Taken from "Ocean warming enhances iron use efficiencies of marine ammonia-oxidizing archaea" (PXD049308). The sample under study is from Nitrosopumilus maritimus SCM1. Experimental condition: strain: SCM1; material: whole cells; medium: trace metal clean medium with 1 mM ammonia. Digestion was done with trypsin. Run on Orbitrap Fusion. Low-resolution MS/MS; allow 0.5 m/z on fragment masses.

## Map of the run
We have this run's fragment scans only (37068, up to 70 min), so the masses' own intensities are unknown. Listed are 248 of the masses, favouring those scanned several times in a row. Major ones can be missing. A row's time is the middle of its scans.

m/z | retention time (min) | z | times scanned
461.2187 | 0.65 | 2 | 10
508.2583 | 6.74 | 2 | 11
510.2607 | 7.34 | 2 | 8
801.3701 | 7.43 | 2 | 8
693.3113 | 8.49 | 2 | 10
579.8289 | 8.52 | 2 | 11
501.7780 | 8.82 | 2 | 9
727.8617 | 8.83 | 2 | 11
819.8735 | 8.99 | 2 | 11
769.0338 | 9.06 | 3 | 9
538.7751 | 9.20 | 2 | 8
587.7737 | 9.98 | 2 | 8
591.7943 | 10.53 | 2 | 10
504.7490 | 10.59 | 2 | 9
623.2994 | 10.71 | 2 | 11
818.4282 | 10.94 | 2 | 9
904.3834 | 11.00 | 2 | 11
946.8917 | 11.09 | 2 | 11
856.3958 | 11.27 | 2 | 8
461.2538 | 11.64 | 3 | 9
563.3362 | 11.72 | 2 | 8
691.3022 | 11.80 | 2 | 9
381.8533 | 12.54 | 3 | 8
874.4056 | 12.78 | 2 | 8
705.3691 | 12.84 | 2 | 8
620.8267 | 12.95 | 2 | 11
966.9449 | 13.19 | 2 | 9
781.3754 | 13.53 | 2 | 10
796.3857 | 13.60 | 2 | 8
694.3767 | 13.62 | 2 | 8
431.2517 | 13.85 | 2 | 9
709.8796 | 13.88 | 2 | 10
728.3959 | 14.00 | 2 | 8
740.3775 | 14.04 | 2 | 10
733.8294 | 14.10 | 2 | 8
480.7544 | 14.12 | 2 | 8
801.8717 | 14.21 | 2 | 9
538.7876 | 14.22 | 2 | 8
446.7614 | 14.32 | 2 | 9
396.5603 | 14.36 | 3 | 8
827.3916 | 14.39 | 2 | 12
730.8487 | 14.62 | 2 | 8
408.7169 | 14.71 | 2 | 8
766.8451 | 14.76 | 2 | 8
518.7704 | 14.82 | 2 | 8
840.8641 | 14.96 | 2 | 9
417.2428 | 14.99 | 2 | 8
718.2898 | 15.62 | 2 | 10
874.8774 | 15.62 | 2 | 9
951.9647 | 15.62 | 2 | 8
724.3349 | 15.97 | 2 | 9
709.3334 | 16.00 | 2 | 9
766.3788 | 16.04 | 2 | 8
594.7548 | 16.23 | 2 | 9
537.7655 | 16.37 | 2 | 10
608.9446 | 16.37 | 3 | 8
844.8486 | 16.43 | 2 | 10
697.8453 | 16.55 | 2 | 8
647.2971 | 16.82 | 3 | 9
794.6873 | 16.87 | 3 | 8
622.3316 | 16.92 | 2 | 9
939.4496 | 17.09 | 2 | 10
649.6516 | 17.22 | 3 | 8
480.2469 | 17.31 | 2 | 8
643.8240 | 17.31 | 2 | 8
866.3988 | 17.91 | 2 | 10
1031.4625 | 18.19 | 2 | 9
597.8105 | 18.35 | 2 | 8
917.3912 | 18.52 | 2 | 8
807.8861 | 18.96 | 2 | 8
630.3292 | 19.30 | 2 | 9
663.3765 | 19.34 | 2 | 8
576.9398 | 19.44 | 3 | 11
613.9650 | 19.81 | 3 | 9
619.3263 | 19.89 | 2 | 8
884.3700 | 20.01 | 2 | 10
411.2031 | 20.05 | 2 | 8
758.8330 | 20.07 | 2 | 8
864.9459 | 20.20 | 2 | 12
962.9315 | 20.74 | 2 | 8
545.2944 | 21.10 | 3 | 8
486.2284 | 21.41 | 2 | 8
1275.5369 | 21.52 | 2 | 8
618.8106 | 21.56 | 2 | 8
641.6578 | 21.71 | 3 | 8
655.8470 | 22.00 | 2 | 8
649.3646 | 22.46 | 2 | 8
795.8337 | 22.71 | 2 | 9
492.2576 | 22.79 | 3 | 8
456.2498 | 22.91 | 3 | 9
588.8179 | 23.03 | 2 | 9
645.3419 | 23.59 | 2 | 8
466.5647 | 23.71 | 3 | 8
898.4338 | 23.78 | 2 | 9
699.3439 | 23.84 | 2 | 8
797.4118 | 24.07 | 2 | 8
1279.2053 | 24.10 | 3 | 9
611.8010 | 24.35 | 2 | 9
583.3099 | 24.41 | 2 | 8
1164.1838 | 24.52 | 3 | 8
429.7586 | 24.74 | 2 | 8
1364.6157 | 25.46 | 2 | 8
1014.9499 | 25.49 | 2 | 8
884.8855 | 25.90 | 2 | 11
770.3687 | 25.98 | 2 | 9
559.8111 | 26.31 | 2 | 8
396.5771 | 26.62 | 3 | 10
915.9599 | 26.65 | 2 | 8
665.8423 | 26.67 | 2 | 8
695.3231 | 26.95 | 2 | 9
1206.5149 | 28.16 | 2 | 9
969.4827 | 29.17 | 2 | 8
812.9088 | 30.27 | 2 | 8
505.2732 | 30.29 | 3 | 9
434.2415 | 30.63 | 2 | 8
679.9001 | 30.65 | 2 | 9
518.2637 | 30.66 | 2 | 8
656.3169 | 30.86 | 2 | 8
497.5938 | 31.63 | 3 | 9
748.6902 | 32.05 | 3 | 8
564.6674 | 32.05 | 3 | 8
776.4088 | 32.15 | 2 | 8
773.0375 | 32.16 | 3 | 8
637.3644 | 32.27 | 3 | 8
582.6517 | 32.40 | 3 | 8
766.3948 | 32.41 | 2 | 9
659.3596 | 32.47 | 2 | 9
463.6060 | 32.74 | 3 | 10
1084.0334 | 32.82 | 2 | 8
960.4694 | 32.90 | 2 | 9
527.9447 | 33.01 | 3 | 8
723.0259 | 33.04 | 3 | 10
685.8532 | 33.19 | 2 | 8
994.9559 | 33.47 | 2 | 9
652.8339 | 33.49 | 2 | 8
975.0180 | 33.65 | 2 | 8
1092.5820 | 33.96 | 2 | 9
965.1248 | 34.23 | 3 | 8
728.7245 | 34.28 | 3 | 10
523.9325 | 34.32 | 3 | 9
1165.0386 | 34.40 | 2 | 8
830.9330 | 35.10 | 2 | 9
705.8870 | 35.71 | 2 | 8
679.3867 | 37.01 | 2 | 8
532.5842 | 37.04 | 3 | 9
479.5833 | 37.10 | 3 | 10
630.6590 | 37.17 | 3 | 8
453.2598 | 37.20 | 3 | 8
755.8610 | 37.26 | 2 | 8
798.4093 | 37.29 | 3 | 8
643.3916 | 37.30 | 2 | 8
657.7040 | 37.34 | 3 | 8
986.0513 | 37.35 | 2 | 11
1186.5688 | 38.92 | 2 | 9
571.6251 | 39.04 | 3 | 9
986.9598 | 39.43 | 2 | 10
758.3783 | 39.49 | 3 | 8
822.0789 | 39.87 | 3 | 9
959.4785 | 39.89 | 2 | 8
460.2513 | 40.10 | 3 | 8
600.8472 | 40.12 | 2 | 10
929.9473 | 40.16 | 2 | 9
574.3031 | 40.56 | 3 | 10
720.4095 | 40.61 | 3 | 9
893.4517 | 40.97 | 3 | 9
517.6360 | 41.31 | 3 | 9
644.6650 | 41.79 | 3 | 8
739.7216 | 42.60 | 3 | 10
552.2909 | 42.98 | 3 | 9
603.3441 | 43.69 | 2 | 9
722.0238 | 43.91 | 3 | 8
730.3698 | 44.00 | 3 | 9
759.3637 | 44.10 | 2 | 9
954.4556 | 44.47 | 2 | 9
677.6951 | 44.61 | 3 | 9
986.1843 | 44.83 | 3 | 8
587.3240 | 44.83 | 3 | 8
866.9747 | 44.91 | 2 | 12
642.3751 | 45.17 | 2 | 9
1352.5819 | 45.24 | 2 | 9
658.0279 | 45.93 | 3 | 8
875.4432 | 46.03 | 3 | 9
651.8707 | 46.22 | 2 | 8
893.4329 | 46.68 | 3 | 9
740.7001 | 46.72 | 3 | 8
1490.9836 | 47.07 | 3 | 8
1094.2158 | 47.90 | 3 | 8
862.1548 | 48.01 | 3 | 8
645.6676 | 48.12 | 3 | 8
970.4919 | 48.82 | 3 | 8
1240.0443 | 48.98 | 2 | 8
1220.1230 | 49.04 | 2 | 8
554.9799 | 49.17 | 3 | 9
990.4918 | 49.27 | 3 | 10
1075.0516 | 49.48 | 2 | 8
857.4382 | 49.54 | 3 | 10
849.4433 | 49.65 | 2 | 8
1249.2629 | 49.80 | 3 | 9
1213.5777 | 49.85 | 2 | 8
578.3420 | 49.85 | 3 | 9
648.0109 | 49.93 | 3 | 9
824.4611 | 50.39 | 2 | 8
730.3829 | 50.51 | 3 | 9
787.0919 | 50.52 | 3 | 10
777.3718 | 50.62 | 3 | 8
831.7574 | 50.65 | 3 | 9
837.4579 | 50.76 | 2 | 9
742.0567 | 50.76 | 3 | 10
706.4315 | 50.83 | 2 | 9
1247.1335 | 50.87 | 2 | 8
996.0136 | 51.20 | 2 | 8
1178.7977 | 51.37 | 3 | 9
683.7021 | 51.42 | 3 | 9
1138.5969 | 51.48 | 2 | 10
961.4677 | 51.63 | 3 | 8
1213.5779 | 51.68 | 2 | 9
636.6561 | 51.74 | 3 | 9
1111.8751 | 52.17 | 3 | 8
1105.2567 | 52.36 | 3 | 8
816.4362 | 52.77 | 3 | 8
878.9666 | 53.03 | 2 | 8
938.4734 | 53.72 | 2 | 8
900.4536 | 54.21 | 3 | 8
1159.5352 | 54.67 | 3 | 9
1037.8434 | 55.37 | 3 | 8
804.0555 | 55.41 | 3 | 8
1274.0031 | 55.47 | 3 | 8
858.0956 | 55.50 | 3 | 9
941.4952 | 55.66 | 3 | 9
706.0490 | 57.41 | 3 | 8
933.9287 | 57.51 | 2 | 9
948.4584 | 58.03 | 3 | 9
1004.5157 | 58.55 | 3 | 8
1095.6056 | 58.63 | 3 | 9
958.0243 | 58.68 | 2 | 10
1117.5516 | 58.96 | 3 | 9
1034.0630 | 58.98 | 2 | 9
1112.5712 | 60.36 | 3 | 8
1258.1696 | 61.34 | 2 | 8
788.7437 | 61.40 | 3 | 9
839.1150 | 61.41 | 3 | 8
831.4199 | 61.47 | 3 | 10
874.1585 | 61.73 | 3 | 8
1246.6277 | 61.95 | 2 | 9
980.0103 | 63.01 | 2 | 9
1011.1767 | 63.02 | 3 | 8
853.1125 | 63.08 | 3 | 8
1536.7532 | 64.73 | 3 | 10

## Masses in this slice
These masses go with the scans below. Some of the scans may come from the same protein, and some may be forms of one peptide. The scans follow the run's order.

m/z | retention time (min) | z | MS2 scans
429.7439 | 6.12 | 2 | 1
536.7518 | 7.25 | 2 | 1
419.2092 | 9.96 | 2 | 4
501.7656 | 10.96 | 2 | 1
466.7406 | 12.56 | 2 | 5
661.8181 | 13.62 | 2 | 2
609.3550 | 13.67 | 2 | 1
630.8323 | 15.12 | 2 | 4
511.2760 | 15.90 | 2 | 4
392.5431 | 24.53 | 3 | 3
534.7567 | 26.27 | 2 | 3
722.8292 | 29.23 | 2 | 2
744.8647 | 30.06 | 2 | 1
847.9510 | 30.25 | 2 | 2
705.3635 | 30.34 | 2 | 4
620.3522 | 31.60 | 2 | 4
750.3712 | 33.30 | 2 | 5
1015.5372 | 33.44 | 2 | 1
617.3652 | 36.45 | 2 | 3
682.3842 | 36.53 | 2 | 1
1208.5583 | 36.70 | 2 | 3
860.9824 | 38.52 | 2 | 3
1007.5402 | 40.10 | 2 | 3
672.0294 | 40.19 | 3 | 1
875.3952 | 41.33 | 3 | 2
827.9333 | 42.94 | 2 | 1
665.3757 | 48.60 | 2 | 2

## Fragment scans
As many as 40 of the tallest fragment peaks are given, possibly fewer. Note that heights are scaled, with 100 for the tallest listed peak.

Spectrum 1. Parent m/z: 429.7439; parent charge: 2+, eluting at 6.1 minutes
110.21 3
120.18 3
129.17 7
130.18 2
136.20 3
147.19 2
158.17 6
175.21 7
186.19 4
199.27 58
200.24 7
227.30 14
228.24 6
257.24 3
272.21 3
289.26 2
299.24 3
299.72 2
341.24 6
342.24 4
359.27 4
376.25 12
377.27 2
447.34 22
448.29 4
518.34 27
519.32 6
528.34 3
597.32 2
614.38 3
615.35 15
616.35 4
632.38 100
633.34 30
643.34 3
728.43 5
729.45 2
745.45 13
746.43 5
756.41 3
Assignment: LLNAASNR
Confidence: 99%
Peak labels: 632.38 [y6], 199.27 [a2], 633.34 [y6 isotope], 518.34 [y5], 447.34 [y4], 615.35 [y6-NH3], 227.30 [b2], 745.45 [y7], 376.25 [y3], 175.21 [y1], 341.24 [b3], 519.32 [y5 isotope], 158.17 [y1-NH3], 746.43 [y7 isotope], 728.43 [y7-NH3], 359.27 [y3-NH3], 616.35 [y6-NH3 isotope], 448.29 [y4 isotope], 272.21 [y2-NH3], 614.38 [y6-H2O], 377.27 [y3 isotope], 289.26 [y2], 729.45 [y7-NH3 isotope]

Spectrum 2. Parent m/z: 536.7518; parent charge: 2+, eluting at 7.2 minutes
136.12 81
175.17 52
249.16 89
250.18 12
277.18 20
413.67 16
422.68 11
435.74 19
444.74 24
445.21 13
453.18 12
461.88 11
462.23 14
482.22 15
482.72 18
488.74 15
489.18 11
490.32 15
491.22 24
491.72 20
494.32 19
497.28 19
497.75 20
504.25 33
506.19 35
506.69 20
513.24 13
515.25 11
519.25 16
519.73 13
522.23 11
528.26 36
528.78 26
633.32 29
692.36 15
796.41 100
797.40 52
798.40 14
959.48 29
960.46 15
Assignment: LYYENQDK
Confidence: 99%
Peak labels: 796.41 [y6], 249.16 [a2], 136.12 [immonium Y], 797.40 [y6 isotope], 504.25 [y4], 633.32 [y5], 959.48 [y7], 277.18 [b2], 960.46 [y7 isotope]

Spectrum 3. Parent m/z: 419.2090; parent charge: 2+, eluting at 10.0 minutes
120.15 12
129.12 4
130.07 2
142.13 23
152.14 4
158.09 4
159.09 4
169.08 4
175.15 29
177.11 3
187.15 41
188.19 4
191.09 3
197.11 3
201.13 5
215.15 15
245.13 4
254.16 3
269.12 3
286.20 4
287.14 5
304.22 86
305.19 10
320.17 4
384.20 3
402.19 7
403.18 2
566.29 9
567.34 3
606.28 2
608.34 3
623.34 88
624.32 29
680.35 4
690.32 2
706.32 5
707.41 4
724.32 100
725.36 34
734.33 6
Assignment: ITGFDER
Confidence: 99%
Peak labels: 724.32 [y6], 623.34 [y5], 304.22 [y2], 187.15 [a2], 725.36 [y6 isotope], 624.32 [y5 isotope], 175.15 [y1], 215.15 [b2], 120.15 [immonium F], 566.29 [y4], 287.14 [y2-NH3], 706.32 [y6-H2O], 158.09 [y1-NH3], 286.20 [y2-H2O], 197.11 [b2-H2O], 567.34 [y4 isotope], 254.16 [b3-H2O], 606.28 [y5-NH3]

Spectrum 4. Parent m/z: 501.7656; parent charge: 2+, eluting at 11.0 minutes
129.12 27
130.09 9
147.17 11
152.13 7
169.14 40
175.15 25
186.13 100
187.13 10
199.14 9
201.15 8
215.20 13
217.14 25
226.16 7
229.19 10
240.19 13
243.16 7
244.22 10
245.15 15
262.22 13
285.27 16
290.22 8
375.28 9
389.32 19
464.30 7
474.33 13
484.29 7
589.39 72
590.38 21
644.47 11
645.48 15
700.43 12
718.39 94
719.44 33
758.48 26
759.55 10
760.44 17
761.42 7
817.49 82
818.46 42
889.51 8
Assignment: GQVESIVDR
Confidence: 99%
Peak labels: 186.13 [b2], 718.39 [y6], 817.49 [y7], 589.39 [y5], 818.46 [y7 isotope], 169.14 [b2-NH3], 719.44 [y6 isotope], 175.15 [y1], 590.38 [y5 isotope], 389.32 [y3], 285.27 [b3], 700.43 [y6-H2O], 290.22 [y2], 464.30 [y8-H2O++]

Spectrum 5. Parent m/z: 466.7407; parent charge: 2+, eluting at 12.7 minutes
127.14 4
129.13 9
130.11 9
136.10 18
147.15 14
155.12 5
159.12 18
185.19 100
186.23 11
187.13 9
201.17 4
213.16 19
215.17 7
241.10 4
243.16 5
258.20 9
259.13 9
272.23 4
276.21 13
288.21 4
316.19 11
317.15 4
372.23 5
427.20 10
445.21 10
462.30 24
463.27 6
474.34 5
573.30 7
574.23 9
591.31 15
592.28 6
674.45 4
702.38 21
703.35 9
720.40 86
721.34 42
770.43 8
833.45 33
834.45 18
Assignment: VIEEWEK
Confidence: 99%
Peak labels: 185.19 [a2], 720.40 [y5], 721.34 [y5 isotope], 833.45 [y6], 462.30 [y3], 702.38 [y5-H2O], 213.16 [b2], 834.45 [y6 isotope], 159.12 [immonium W], 591.31 [y4], 147.15 [y1], 276.21 [y2], 445.21 [y3-NH3], 258.20 [y2-H2O], 130.11 [y1-NH3], 129.13 [y1-H2O], 574.23 [y4-NH3], 573.30 [y4-H2O], 592.28 [y4 isotope], 463.27 [y3 isotope]

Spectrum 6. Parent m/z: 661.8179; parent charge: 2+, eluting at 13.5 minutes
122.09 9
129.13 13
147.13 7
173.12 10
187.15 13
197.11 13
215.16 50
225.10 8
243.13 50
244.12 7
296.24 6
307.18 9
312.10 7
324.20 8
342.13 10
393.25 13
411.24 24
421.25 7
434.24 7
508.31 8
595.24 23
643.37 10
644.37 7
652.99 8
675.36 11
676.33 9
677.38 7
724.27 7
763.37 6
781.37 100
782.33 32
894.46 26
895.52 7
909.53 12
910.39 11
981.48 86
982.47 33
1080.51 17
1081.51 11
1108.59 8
Assignment: ELVSIGESSNC[+57.0215]K
Confidence: 99%
Peak labels: 781.37 [y7], 981.48 [y9], 215.16 [a2], 243.13 [b2], 982.47 [y9 isotope], 782.33 [y7 isotope], 894.46 [y8], 411.24 [b4-H2O], 595.24 [y5], 1080.51 [y10], 129.13 [y1-H2O], 1081.51 [y10 isotope], 342.13 [b3], 307.18 [y2], 324.20 [b3-H2O], 508.31 [y4], 652.99 [parent-H2O++], 225.10 [b2-H2O], 724.27 [y6], 895.52 [y8 isotope], 147.13 [y1], 421.25 [y3], 763.37 [y7-H2O]

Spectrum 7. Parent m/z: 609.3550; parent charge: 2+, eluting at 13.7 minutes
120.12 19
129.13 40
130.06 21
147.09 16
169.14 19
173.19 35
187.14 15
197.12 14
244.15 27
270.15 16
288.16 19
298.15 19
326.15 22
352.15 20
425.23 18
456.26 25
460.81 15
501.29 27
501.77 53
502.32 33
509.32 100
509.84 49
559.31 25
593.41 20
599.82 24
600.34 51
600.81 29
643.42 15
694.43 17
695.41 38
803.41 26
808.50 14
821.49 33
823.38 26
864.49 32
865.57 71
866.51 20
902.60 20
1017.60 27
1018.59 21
Assignment: TVPVEVHPLAR
Confidence: 99%
Peak labels: 509.32 [y9++], 600.34 [parent-H2O++], 173.19 [a2], 821.49 [y7], 1017.60 [y9], 803.41 [y7-H2O], 456.26 [y4], 1018.59 [y9 isotope], 902.60 [y8-H2O], 593.41 [y5], 298.15 [b3], 270.15 [a3], 460.81 [y8++]

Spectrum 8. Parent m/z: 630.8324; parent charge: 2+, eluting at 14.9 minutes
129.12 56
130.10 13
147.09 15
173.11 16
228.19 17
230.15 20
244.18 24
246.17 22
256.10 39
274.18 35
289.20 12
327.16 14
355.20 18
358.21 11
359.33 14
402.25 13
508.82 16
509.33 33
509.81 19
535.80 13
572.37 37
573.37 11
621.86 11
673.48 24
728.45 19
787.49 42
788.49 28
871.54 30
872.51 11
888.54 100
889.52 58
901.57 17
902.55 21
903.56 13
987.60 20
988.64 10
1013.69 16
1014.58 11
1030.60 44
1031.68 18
Assignment: DGTVTNTGLLNR
Confidence: 99%
Peak labels: 888.54 [y8], 889.52 [y8 isotope], 787.49 [y7], 256.10 [b3-H2O], 572.37 [y5], 274.18 [b3], 871.54 [y8-NH3], 788.49 [y7 isotope], 673.48 [y6], 246.17 [a3], 987.60 [y9], 728.45 [b8-H2O], 355.20 [b4-H2O], 173.11 [b2], 402.25 [y3], 289.20 [y2], 872.51 [y8-NH3 isotope], 621.86 [parent-H2O++], 988.64 [y9 isotope]

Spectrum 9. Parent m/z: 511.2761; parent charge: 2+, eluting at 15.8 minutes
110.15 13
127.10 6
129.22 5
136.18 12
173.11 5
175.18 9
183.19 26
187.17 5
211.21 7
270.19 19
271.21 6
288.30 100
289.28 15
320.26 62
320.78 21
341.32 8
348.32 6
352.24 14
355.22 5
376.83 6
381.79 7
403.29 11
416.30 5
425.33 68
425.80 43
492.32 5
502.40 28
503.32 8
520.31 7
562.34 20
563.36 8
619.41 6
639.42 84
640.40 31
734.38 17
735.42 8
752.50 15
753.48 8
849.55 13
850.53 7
Assignment: GDPIHVDLR
Confidence: 99%
Peak labels: 288.30 [y2], 639.42 [y5], 425.33 [y7++], 320.26 [y5++], 640.40 [y5 isotope], 502.40 [y4], 270.19 [b3], 734.38 [b7], 752.50 [y6], 849.55 [y7], 110.15 [immonium H], 403.29 [y3], 175.18 [y1], 503.32 [y4 isotope], 753.48 [y6 isotope], 850.53 [y7 isotope], 520.31 [b5], 376.83 [y6++], 619.41 [b6], 355.22 [a4], 173.11 [b2], 492.32 [a5], 416.30 [y7-H2O++]

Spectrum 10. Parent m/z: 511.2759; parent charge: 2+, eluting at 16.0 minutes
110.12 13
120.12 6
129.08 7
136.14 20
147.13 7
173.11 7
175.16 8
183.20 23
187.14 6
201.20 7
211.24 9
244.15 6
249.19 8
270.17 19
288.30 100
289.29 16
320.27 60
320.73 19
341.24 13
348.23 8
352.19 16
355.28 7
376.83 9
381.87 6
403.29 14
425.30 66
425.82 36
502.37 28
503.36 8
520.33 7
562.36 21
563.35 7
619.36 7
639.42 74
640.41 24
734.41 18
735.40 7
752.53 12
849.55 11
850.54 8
The same precursor as scan 9 and at about the same time. The peaks in common include that scan's y2, y3, y5, y5++, y6, y6++, y7 and y7++.
Assignment: GDPIHVDLR
Confidence: 99%
Peak labels: 288.30 [y2], 639.42 [y5], 425.30 [y7++], 320.27 [y5++], 640.41 [y5 isotope], 270.17 [b3], 734.41 [b7], 403.29 [y3], 110.12 [immonium H], 752.53 [y6], 849.55 [y7], 376.83 [y6++], 175.16 [y1], 850.54 [y7 isotope], 173.11 [b2], 520.33 [b5], 355.28 [a4], 619.36 [b6]

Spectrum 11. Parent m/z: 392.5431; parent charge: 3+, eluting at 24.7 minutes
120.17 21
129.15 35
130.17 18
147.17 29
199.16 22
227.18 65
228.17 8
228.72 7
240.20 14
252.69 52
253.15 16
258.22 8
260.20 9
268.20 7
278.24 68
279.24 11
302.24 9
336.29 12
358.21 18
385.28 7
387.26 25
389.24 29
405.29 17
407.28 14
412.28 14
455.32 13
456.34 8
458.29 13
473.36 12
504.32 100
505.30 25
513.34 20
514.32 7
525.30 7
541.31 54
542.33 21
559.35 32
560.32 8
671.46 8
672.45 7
Assignment: EKFPGLPEMK
Confidence: 99%
Peak labels: 504.32 [y4], 278.24 [y2], 541.31 [b5-H2O], 252.69 [y4++], 129.15 [y1-H2O], 559.35 [b5], 147.17 [y1], 389.24 [y3-H2O], 505.30 [y4 isotope], 120.17 [immonium F], 542.33 [b5-H2O isotope], 405.29 [b3], 407.28 [y3], 240.20 [b2-H2O], 260.20 [y2-H2O], 560.32 [b5 isotope], 258.22 [b2], 672.45 [b6], 385.28 [b7++]

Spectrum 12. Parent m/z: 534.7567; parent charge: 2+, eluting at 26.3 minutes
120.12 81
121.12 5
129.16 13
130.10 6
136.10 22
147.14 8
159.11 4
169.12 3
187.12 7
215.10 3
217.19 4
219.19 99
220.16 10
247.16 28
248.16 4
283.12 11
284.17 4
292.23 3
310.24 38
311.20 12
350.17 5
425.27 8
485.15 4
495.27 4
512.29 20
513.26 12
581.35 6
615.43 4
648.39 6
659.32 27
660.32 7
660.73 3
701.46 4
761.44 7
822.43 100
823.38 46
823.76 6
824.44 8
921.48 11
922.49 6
Assignment: FVYFSDYK
Confidence: 99%
Peak labels: 822.43 [y6], 219.19 [a2], 823.38 [y6 isotope], 310.24 [y2], 247.16 [b2], 659.32 [y5], 136.10 [immonium Y], 512.29 [y4], 129.16 [y1-H2O], 921.48 [y7], 147.14 [y1], 425.27 [y3], 660.32 [y5 isotope], 922.49 [b7], 495.27 [y4-NH3], 292.23 [y2-H2O]

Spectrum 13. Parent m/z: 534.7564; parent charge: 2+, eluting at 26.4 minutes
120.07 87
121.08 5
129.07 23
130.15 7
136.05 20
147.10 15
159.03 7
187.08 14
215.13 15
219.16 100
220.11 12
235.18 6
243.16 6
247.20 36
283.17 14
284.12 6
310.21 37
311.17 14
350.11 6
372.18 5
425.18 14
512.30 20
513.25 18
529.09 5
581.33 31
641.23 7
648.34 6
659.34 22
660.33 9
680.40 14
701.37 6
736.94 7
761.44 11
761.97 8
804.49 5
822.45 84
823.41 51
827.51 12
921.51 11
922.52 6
The same precursor as scan 12 and at about the same time. Shared peaks include that scan's b2, y1, y2, y3, y4, y5, y6 and y7.
Assignment: FVYFSDYK
Confidence: 99%
Peak labels: 219.16 [a2], 822.45 [y6], 823.41 [y6 isotope], 310.21 [y2], 247.20 [b2], 129.07 [y1-H2O], 659.34 [y5], 136.05 [immonium Y], 512.30 [y4], 147.10 [y1], 425.18 [y3], 921.51 [y7], 660.33 [y5 isotope], 641.23 [y5-H2O], 804.49 [y6-H2O]

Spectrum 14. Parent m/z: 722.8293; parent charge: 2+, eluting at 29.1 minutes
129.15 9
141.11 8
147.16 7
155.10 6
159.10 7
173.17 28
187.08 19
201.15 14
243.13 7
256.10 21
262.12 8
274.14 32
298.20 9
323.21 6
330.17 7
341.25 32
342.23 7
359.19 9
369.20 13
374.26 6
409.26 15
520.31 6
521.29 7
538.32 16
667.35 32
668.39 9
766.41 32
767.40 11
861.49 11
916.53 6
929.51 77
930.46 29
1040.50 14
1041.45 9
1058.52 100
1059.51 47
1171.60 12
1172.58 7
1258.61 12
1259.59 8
Assignment: ADSIEYVEEFDK
Confidence: 99%
Peak labels: 1058.52 [y8], 929.51 [y7], 1059.51 [y8 isotope], 667.35 [y5], 766.41 [y6], 274.14 [b3], 930.46 [y7 isotope], 256.10 [b3-H2O], 187.08 [b2], 538.32 [y4], 409.26 [y3], 1040.50 [y8-H2O], 369.20 [b4-H2O], 1171.60 [y9], 1258.61 [y10], 767.40 [y6 isotope], 668.39 [y5 isotope], 359.19 [a4], 129.15 [y1-H2O], 262.12 [y2], 1259.59 [y10 isotope], 521.29 [y4-NH3], 1172.58 [y9 isotope], 159.10 [a2], 147.16 [y1], 520.31 [y4-H2O]

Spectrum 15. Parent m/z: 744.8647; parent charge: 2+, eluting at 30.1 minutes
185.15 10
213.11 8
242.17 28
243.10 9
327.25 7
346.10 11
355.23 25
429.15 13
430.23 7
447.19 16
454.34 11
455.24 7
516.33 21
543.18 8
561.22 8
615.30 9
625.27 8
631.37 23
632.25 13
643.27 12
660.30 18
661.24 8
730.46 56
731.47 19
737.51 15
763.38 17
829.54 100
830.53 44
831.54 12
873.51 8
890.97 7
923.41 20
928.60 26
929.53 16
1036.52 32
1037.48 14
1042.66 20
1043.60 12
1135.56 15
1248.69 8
Assignment: DDDTNVVVDEVIR
Confidence: 99%
Peak labels: 829.54 [y7], 730.46 [y6], 830.53 [y7 isotope], 928.60 [y8], 631.37 [y5], 516.33 [y4], 1042.66 [y9], 731.47 [y6 isotope], 660.30 [b6], 447.19 [b4], 929.53 [y8 isotope], 429.15 [b4-H2O], 643.27 [b6-NH3], 1043.60 [y9 isotope], 346.10 [b3], 661.24 [b6 isotope], 543.18 [b5-H2O], 213.11 [b2-H2O], 561.22 [b5]

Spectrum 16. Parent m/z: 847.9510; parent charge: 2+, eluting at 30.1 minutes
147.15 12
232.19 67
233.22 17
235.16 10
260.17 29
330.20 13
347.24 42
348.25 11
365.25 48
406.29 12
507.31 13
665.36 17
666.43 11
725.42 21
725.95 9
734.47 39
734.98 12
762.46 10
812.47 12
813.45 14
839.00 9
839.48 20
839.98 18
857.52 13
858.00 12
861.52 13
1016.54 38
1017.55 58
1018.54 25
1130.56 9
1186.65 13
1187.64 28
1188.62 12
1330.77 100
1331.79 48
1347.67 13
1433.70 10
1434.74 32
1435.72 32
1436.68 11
Assignment: NLHPTQQMGISDLLK
Confidence: 90%
Peak labels: 1330.77 [y12], 365.25 [b3], 1331.79 [y12 isotope], 347.24 [b3-H2O], 734.47 [y13++], 260.17 [y2], 725.42 [y13-H2O++], 147.15 [y1], 839.00 [parent-H2O++]

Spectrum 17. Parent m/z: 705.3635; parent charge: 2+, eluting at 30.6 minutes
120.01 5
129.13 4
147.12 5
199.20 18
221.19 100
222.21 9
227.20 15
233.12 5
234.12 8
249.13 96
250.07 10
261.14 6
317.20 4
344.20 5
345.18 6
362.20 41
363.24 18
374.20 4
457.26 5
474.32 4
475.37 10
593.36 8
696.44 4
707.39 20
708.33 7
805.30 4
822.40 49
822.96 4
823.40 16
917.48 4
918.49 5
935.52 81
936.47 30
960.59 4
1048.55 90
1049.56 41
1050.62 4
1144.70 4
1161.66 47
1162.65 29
Assignment: TFILLDNTEESK
Confidence: 99%
Peak labels: 221.19 [a2], 249.13 [b2], 1048.55 [y9], 935.52 [y8], 822.40 [y7], 1161.66 [y10], 1049.56 [y9 isotope], 362.20 [b3], 936.47 [y8 isotope], 1162.65 [y10 isotope], 707.39 [y6], 363.24 [y3], 475.37 [b4], 593.36 [y5], 234.12 [y2], 708.33 [y6 isotope], 120.01 [immonium F], 147.12 [y1], 344.20 [b3-H2O], 457.26 [b4-H2O], 696.44 [parent-H2O++], 805.30 [y7-NH3], 1144.70 [y10-NH3], 917.48 [y8-H2O], 129.13 [y1-H2O], 474.32 [y4-H2O]

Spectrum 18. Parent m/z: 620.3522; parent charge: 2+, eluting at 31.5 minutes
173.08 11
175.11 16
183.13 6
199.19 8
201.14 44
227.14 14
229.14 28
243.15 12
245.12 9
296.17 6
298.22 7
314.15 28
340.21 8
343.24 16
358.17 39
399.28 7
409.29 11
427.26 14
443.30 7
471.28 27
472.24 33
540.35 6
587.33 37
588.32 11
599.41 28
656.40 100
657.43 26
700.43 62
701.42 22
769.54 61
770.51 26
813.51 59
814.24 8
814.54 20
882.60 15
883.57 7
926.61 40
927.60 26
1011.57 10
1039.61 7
Assignment: EAILLLDEPAR
Confidence: 99%
Peak labels: 700.43 [y6], 813.51 [y7], 201.14 [b2], 926.61 [y8], 587.33 [y5], 472.24 [y4], 314.15 [b3], 229.14 [y2-NH3], 927.60 [y8 isotope], 701.42 [y6 isotope], 175.11 [y1], 343.24 [y3], 427.26 [b4], 409.29 [b4-H2O], 173.08 [a2], 588.32 [y5 isotope], 1039.61 [y9], 399.28 [a4], 183.13 [b2-H2O], 540.35 [b5], 296.17 [b3-H2O]

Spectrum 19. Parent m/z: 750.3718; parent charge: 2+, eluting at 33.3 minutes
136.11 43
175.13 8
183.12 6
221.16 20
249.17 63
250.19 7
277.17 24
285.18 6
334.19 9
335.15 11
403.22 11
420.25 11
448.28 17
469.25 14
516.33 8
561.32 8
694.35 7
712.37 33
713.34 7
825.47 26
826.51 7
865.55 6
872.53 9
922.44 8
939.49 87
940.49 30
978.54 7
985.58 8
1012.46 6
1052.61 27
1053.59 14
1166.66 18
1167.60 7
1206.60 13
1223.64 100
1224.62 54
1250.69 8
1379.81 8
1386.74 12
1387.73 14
Assignment: IYGNINLNEYMR
Confidence: 99%
Peak labels: 1223.64 [y10], 939.49 [y7], 249.17 [a2], 1224.62 [y10 isotope], 136.11 [immonium Y], 712.37 [y5], 940.49 [y7 isotope], 1052.61 [y8], 825.47 [y6], 277.17 [b2], 1166.66 [y9], 448.28 [b4], 1053.59 [y8 isotope], 469.25 [y3], 1206.60 [y10-NH3], 1386.74 [y11], 420.25 [a4], 334.19 [b3], 175.13 [y1], 561.32 [b5], 922.44 [y7-NH3], 826.51 [y6 isotope], 694.35 [y5-H2O], 1167.60 [y9 isotope], 713.34 [y5 isotope]

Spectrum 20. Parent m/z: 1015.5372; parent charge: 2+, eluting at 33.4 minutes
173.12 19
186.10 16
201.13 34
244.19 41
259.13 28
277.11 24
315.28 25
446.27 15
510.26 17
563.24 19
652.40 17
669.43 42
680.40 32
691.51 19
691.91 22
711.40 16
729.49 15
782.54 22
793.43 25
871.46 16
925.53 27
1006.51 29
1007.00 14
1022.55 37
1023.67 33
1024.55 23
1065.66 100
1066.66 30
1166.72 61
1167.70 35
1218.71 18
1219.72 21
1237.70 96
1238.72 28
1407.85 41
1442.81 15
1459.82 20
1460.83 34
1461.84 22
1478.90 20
Assignment: ISGFM[+15.9949]AGIATPADLPVGTPAK
Confidence: 98%
Peak labels: 1065.66 [y11], 1237.70 [y13], 1166.72 [y12], 669.43 [y7], 1407.85 [y15], 1167.70 [y12 isotope], 201.13 [b2], 680.40 [b7], 1066.66 [y11 isotope], 1006.51 [parent-H2O++], 1238.72 [y13 isotope], 315.28 [y3], 793.43 [b8], 782.54 [y8], 1219.72 [y13-H2O], 1478.90 [y16], 173.12 [a2], 652.40 [a7 or y7-NH3]

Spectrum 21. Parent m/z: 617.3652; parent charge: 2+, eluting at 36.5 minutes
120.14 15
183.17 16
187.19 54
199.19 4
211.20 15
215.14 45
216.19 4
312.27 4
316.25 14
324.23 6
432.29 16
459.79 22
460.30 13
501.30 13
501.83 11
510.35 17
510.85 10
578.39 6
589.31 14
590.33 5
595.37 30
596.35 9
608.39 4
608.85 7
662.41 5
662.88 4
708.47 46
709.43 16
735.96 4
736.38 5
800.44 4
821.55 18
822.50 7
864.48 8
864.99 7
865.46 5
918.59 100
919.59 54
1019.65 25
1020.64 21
Assignment: TLTPILYGLSR
Confidence: 99%
Peak labels: 918.59 [y8], 187.19 [a2], 919.59 [y8 isotope], 708.47 [y6], 215.14 [b2], 595.37 [y5], 1019.65 [y9], 459.79 [y8++], 821.55 [y7], 510.35 [y9++], 432.29 [y4], 709.43 [y6 isotope], 316.25 [b3], 501.30 [y9-H2O++], 596.35 [y5 isotope], 822.50 [y7 isotope], 578.39 [y5-NH3], 608.39 [parent-H2O++]

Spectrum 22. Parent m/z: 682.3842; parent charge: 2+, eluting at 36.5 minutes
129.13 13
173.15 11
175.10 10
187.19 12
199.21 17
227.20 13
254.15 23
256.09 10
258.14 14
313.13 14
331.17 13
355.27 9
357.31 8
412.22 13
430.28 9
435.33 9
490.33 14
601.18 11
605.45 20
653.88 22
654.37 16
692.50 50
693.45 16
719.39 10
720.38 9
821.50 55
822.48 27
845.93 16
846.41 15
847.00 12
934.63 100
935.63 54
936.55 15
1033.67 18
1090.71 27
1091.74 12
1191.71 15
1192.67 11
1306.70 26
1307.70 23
Assignment: ATTGVLESGIFLR
Confidence: 99%
Peak labels: 934.63 [y8], 821.50 [y7], 935.63 [y8 isotope], 692.50 [y6], 1090.71 [y10], 822.48 [y7 isotope], 605.45 [y5], 1033.67 [y9], 654.37 [b7-H2O], 693.45 [y6 isotope], 1191.71 [y11], 313.13 [b4-H2O], 412.22 [b5-H2O], 331.17 [b4], 1091.74 [y10 isotope], 1192.67 [y11 isotope], 173.15 [b2], 256.09 [b3-H2O], 175.10 [y1], 435.33 [y3], 430.28 [b5]

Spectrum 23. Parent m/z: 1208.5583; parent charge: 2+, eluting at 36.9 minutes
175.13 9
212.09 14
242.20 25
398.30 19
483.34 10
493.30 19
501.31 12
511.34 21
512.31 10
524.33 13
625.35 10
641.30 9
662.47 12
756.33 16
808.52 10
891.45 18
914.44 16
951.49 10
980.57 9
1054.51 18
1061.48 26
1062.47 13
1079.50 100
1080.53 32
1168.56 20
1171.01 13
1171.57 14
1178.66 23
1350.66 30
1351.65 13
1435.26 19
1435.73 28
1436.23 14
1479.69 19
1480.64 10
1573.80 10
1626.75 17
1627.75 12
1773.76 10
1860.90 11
Assignment: IQVNTSFFEGDVPNSQESFDR
Confidence: 99%
Peak labels: 1079.50 [y9], 1080.53 [y9 isotope], 1350.66 [y12], 1061.48 [y9-H2O], 242.20 [b2], 1178.66 [y10], 1479.69 [y13], 1626.75 [y14], 1351.65 [y12 isotope], 524.33 [y4], 1627.75 [y14 isotope], 1860.90 [y16], 1773.76 [y15], 625.35 [b6-H2O], 1480.64 [y13 isotope], 175.13 [y1]

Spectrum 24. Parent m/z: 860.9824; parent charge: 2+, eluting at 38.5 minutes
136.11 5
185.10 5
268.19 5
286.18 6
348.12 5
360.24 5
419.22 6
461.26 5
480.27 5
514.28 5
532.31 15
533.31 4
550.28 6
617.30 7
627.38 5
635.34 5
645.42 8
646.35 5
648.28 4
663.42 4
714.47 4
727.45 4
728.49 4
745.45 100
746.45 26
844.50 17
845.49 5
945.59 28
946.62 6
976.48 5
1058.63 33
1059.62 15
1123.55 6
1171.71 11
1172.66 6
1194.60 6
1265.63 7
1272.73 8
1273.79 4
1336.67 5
Assignment: IATYTIITVPPAGFEK
Confidence: 99%
Peak labels: 745.45 [y7], 1058.63 [y10], 945.59 [y9], 746.45 [y7 isotope], 844.50 [y8], 1059.62 [y10 isotope], 532.31 [b5-H2O], 1171.71 [y11], 645.42 [b6-H2O], 1272.73 [y12], 286.18 [b3], 946.62 [y9 isotope], 1172.66 [y11 isotope], 550.28 [b5], 845.49 [y8 isotope], 136.11 [immonium Y], 185.10 [b2], 268.19 [b3-H2O], 976.48 [b9], 635.34 [a6], 480.27 [y4], 1273.79 [y12 isotope], 727.45 [y7-H2O], 663.42 [b6], 648.28 [y6]

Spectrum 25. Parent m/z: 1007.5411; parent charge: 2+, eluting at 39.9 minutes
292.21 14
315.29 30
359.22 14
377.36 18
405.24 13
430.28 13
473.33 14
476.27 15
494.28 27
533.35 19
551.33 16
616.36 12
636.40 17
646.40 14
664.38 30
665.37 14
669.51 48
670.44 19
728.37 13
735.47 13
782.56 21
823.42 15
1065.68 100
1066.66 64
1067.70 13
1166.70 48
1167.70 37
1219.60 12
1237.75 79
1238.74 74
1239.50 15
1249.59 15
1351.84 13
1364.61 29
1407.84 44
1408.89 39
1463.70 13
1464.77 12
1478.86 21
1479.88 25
Compared with scan 20, the neutral mass is about 15.99 Da lighter. Recurring here: that scan's y3, y7, y8, y11, y12, y13, y15 and y16. Shifted by that mass: that scan's b7 to 664.38.
Assignment: ISGFMAGIATPADLPVGTPAK
Confidence: 99%
Peak labels: 1065.68 [y11], 1237.75 [y13], 1238.74 [y13 isotope], 1066.66 [y11 isotope], 1166.70 [y12], 669.51 [y7], 1407.84 [y15], 1408.89 [y15 isotope], 1167.70 [y12 isotope], 315.29 [y3], 664.38 [b7], 782.56 [y8], 1478.86 [y16], 533.35 [y11++], 670.44 [y7 isotope], 377.36 [a4], 636.40 [a7], 665.37 [b7 isotope], 473.33 [y5], 646.40 [b7-H2O], 405.24 [b4]

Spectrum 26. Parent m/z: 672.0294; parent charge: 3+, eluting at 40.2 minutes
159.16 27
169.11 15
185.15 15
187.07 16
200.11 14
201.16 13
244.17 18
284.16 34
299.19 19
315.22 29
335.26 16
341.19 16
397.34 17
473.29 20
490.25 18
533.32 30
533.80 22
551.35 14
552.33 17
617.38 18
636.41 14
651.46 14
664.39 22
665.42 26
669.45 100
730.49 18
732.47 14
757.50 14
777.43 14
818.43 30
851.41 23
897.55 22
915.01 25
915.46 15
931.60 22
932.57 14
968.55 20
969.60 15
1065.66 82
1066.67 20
Same neutral mass as scan 25, at another charge and at about the same time. Recurring here: scan 25's b7, y3, y5, y7, y11 and y11++.
Assignment: ISGFMAGIATPADLPVGTPAK
Confidence: 90%
Peak labels: 669.45 [y7], 1065.66 [y11], 533.32 [y11++], 315.22 [y3], 897.55 [y9], 664.39 [b7], 968.55 [y10], 1066.67 [y11 isotope], 473.29 [y5], 335.26 [y7++], 969.60 [y10 isotope], 651.46 [y7-H2O], 777.43 [b8]

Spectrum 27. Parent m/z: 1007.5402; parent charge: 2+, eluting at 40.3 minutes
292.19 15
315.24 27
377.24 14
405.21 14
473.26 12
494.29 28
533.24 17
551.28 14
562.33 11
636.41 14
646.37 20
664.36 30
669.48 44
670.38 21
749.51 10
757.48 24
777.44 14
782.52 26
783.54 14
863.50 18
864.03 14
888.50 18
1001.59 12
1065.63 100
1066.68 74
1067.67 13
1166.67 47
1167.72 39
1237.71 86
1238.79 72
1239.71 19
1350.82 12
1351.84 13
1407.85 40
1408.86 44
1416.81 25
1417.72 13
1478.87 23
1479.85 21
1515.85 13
The same neutral mass as scan 26, at another charge and at about the same time. The peaks in common include that scan's b7, b8, y3, y5, y7, y11 and y11++.
Assignment: ISGFMAGIATPADLPVGTPAK
Confidence: 99%
Peak labels: 1065.63 [y11], 1237.71 [y13], 1066.68 [y11 isotope], 1238.79 [y13 isotope], 1166.67 [y12], 669.48 [y7], 1408.86 [y15 isotope], 1407.85 [y15], 1167.72 [y12 isotope], 664.36 [b7], 315.24 [y3], 782.52 [y8], 1478.87 [y16], 1479.85 [y16 isotope], 670.38 [y7 isotope], 646.37 [b7-H2O], 533.24 [y11++], 777.44 [b8], 783.54 [y8 isotope], 636.41 [a7], 405.21 [b4], 377.24 [a4], 473.26 [y5], 1350.82 [y14], 749.51 [a8]

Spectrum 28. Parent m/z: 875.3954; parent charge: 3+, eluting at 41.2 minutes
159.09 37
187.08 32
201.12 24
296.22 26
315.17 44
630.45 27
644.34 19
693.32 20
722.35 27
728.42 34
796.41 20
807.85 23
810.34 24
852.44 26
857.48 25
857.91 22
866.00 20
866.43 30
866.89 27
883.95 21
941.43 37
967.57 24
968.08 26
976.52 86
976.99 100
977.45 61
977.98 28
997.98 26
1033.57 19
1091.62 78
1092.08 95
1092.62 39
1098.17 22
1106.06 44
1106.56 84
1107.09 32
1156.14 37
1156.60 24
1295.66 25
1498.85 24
Assignment: GEQVSELDLC[+57.0215]DEMSDELKEEIR
Confidence: 90%
Peak labels: 315.17 [b3], 1106.06 [y18++], 159.09 [a2], 941.43 [y15++], 187.08 [b2], 630.45 [b6], 997.98 [y16++], 883.95 [y14++]

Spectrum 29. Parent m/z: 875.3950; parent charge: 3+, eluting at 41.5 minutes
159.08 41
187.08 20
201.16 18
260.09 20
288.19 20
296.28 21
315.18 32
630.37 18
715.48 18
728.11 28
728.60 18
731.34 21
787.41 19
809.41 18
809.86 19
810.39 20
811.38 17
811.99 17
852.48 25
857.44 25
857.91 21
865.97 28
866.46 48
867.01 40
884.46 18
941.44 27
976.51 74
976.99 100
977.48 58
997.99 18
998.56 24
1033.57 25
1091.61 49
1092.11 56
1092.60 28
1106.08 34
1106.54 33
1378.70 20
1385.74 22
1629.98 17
Same precursor as scan 28 and at about the same time. The peaks in common include that scan's b2, b3, b6, y15++, y16++ and y18++.
Assignment: GEQVSELDLC[+57.0215]DEMSDELKEEIR
Confidence: 90%
Peak labels: 159.08 [a2], 1106.08 [y18++], 315.18 [b3], 941.44 [y15++], 288.19 [y2], 1378.70 [y11], 187.08 [b2], 787.41 [y6], 630.37 [b6], 997.99 [y16++]

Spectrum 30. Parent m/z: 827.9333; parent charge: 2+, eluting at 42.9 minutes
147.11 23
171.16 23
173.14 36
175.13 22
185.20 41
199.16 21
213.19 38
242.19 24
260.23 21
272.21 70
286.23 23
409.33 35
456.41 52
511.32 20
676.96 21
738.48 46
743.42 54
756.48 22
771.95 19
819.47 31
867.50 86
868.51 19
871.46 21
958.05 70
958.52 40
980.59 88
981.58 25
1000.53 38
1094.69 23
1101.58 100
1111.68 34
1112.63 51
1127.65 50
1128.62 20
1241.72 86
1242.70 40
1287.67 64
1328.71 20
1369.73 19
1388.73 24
Assignment: TALQNFIESELHPR
Confidence: 99%
Peak labels: 980.59 [y8], 867.50 [y7], 1241.72 [y10], 272.21 [y2], 1127.65 [y9], 738.48 [y6], 1242.70 [y10 isotope], 173.14 [b2], 409.33 [y3], 981.58 [y8 isotope], 286.23 [b3], 175.13 [y1], 1128.62 [y9 isotope], 511.32 [b5-NH3], 868.51 [y7 isotope], 1369.73 [y11]

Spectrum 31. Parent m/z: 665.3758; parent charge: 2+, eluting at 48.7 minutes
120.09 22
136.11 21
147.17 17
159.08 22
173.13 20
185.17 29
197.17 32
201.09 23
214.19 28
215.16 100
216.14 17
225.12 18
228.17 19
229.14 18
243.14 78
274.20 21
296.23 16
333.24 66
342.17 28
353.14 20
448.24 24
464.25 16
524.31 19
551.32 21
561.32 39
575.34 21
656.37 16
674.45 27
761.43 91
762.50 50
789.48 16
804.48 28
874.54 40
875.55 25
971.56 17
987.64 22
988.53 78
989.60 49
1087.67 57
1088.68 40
Assignment: ELVNLSILDWK
Confidence: 99%
Peak labels: 215.16 [a2], 761.43 [y6], 988.53 [y8], 243.14 [b2], 333.24 [y2], 1087.67 [y9], 762.50 [y6 isotope], 989.60 [y8 isotope], 1088.68 [y9 isotope], 874.54 [y7], 561.32 [y4], 342.17 [b3], 674.45 [y5], 875.55 [y7 isotope], 448.24 [y3], 159.08 [immonium W], 551.32 [b5-H2O], 225.12 [b2-H2O], 971.56 [y8-NH3], 147.17 [y1]

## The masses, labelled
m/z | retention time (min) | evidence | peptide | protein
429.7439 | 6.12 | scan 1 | LLNAASNR | Endonuclease GajA/Old nuclease/RecF-like AAA domain-containing protein (A9A3N2)
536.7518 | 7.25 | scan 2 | LYYENQDK | Uncharacterized protein (A9A1X2)
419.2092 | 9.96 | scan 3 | ITGFDER | DUF35 domain-containing protein (A9A648)
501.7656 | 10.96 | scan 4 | GQVESIVDR | Endonuclease GajA/Old nuclease/RecF-like AAA domain-containing protein (A9A3N2)
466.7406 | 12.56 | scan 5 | VIEEWEK | Endonuclease GajA/Old nuclease/RecF-like AAA domain-containing protein (A9A3N2)
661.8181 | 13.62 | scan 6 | ELVSIGESSNC[+57.0215]K | Glutamine amidotransferase class-I (A9A559)
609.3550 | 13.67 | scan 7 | TVPVEVHPLAR | Ribose 5-phosphate isomerase A (A9A2Y6)
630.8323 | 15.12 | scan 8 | DGTVTNTGLLNR | Endonuclease GajA/Old nuclease/RecF-like AAA domain-containing protein (A9A3N2)
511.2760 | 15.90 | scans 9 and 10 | GDPIHVDLR | Endonuclease GajA/Old nuclease/RecF-like AAA domain-containing protein (A9A3N2)
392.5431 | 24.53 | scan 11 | EKFPGLPEMK | Endonuclease GajA/Old nuclease/RecF-like AAA domain-containing protein (A9A3N2)
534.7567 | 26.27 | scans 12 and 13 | FVYFSDYK | Endonuclease GajA/Old nuclease/RecF-like AAA domain-containing protein (A9A3N2)
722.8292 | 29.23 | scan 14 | ADSIEYVEEFDK | Endonuclease GajA/Old nuclease/RecF-like AAA domain-containing protein (A9A3N2)
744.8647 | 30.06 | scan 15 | DDDTNVVVDEVIR | Uncharacterized protein (A9A1X2)
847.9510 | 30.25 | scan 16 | NLHPTQQMGISDLLK | Endonuclease GajA/Old nuclease/RecF-like AAA domain-containing protein (A9A3N2)
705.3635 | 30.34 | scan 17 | TFILLDNTEESK | Endonuclease GajA/Old nuclease/RecF-like AAA domain-containing protein (A9A3N2)
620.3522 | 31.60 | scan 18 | EAILLLDEPAR | Endonuclease GajA/Old nuclease/RecF-like AAA domain-containing protein (A9A3N2)
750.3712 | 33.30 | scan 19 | IYGNINLNEYMR | Endonuclease GajA/Old nuclease/RecF-like AAA domain-containing protein (A9A3N2)
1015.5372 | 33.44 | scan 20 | ISGFM[+15.9949]AGIATPADLPVGTPAK | DUF35 domain-containing protein (A9A648)
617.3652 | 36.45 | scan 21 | TLTPILYGLSR | Endonuclease GajA/Old nuclease/RecF-like AAA domain-containing protein (A9A3N2)
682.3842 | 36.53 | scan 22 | ATTGVLESGIFLR | Ribose 5-phosphate isomerase A (A9A2Y6)
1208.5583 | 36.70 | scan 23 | IQVNTSFFEGDVPNSQESFDR | Endonuclease GajA/Old nuclease/RecF-like AAA domain-containing protein (A9A3N2)
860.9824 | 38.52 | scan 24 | IATYTIITVPPAGFEK | DUF35 domain-containing protein (A9A648)
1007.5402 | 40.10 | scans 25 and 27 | ISGFMAGIATPADLPVGTPAK | DUF35 domain-containing protein (A9A648)
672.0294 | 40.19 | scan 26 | ISGFMAGIATPADLPVGTPAK | DUF35 domain-containing protein (A9A648)
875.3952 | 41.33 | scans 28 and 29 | GEQVSELDLC[+57.0215]DEMSDELKEEIR | Endonuclease GajA/Old nuclease/RecF-like AAA domain-containing protein (A9A3N2)
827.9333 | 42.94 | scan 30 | TALQNFIESELHPR | Endonuclease GajA/Old nuclease/RecF-like AAA domain-containing protein (A9A3N2)
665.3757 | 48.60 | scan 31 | ELVNLSILDWK | Uncharacterized protein (A9A1X2)

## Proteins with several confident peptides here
- Scans 1, 4, 5, 8, 9, 10, 11, 12, 13, 14, 16, 17, 18, 19, 21, 23, 28, 29 and 30: 16 peptides of Endonuclease GajA/Old nuclease/RecF-like AAA domain-containing protein (Nmar_1398, A9A3N2). These scans cover residues 49-70, 88-97, 150-170, 189-195, 215-236, 238-249, 256-267, 298-305, 316-324, 341-352, 378-403, 454-473 and 536-547 of its 697 residues.
- Scans 2, 15 and 31: 3 peptides of Uncharacterized protein (Nmar_0197, A9A1X2). These scans cover residues 49-59 and 101-121 of its 121 residues.
- Scans 3, 20, 24, 25, 26 and 27: 3 peptides of DUF35 domain-containing protein (Nmar_1630, A9A648). These scans cover residues 61-76 and 94-121 of its 128 residues.
- Scans 7 and 22: 2 peptides of Ribose 5-phosphate isomerase A (Nmar_0218, A9A2Y6). These scans cover residues 132-142 and 195-207 of its 224 residues.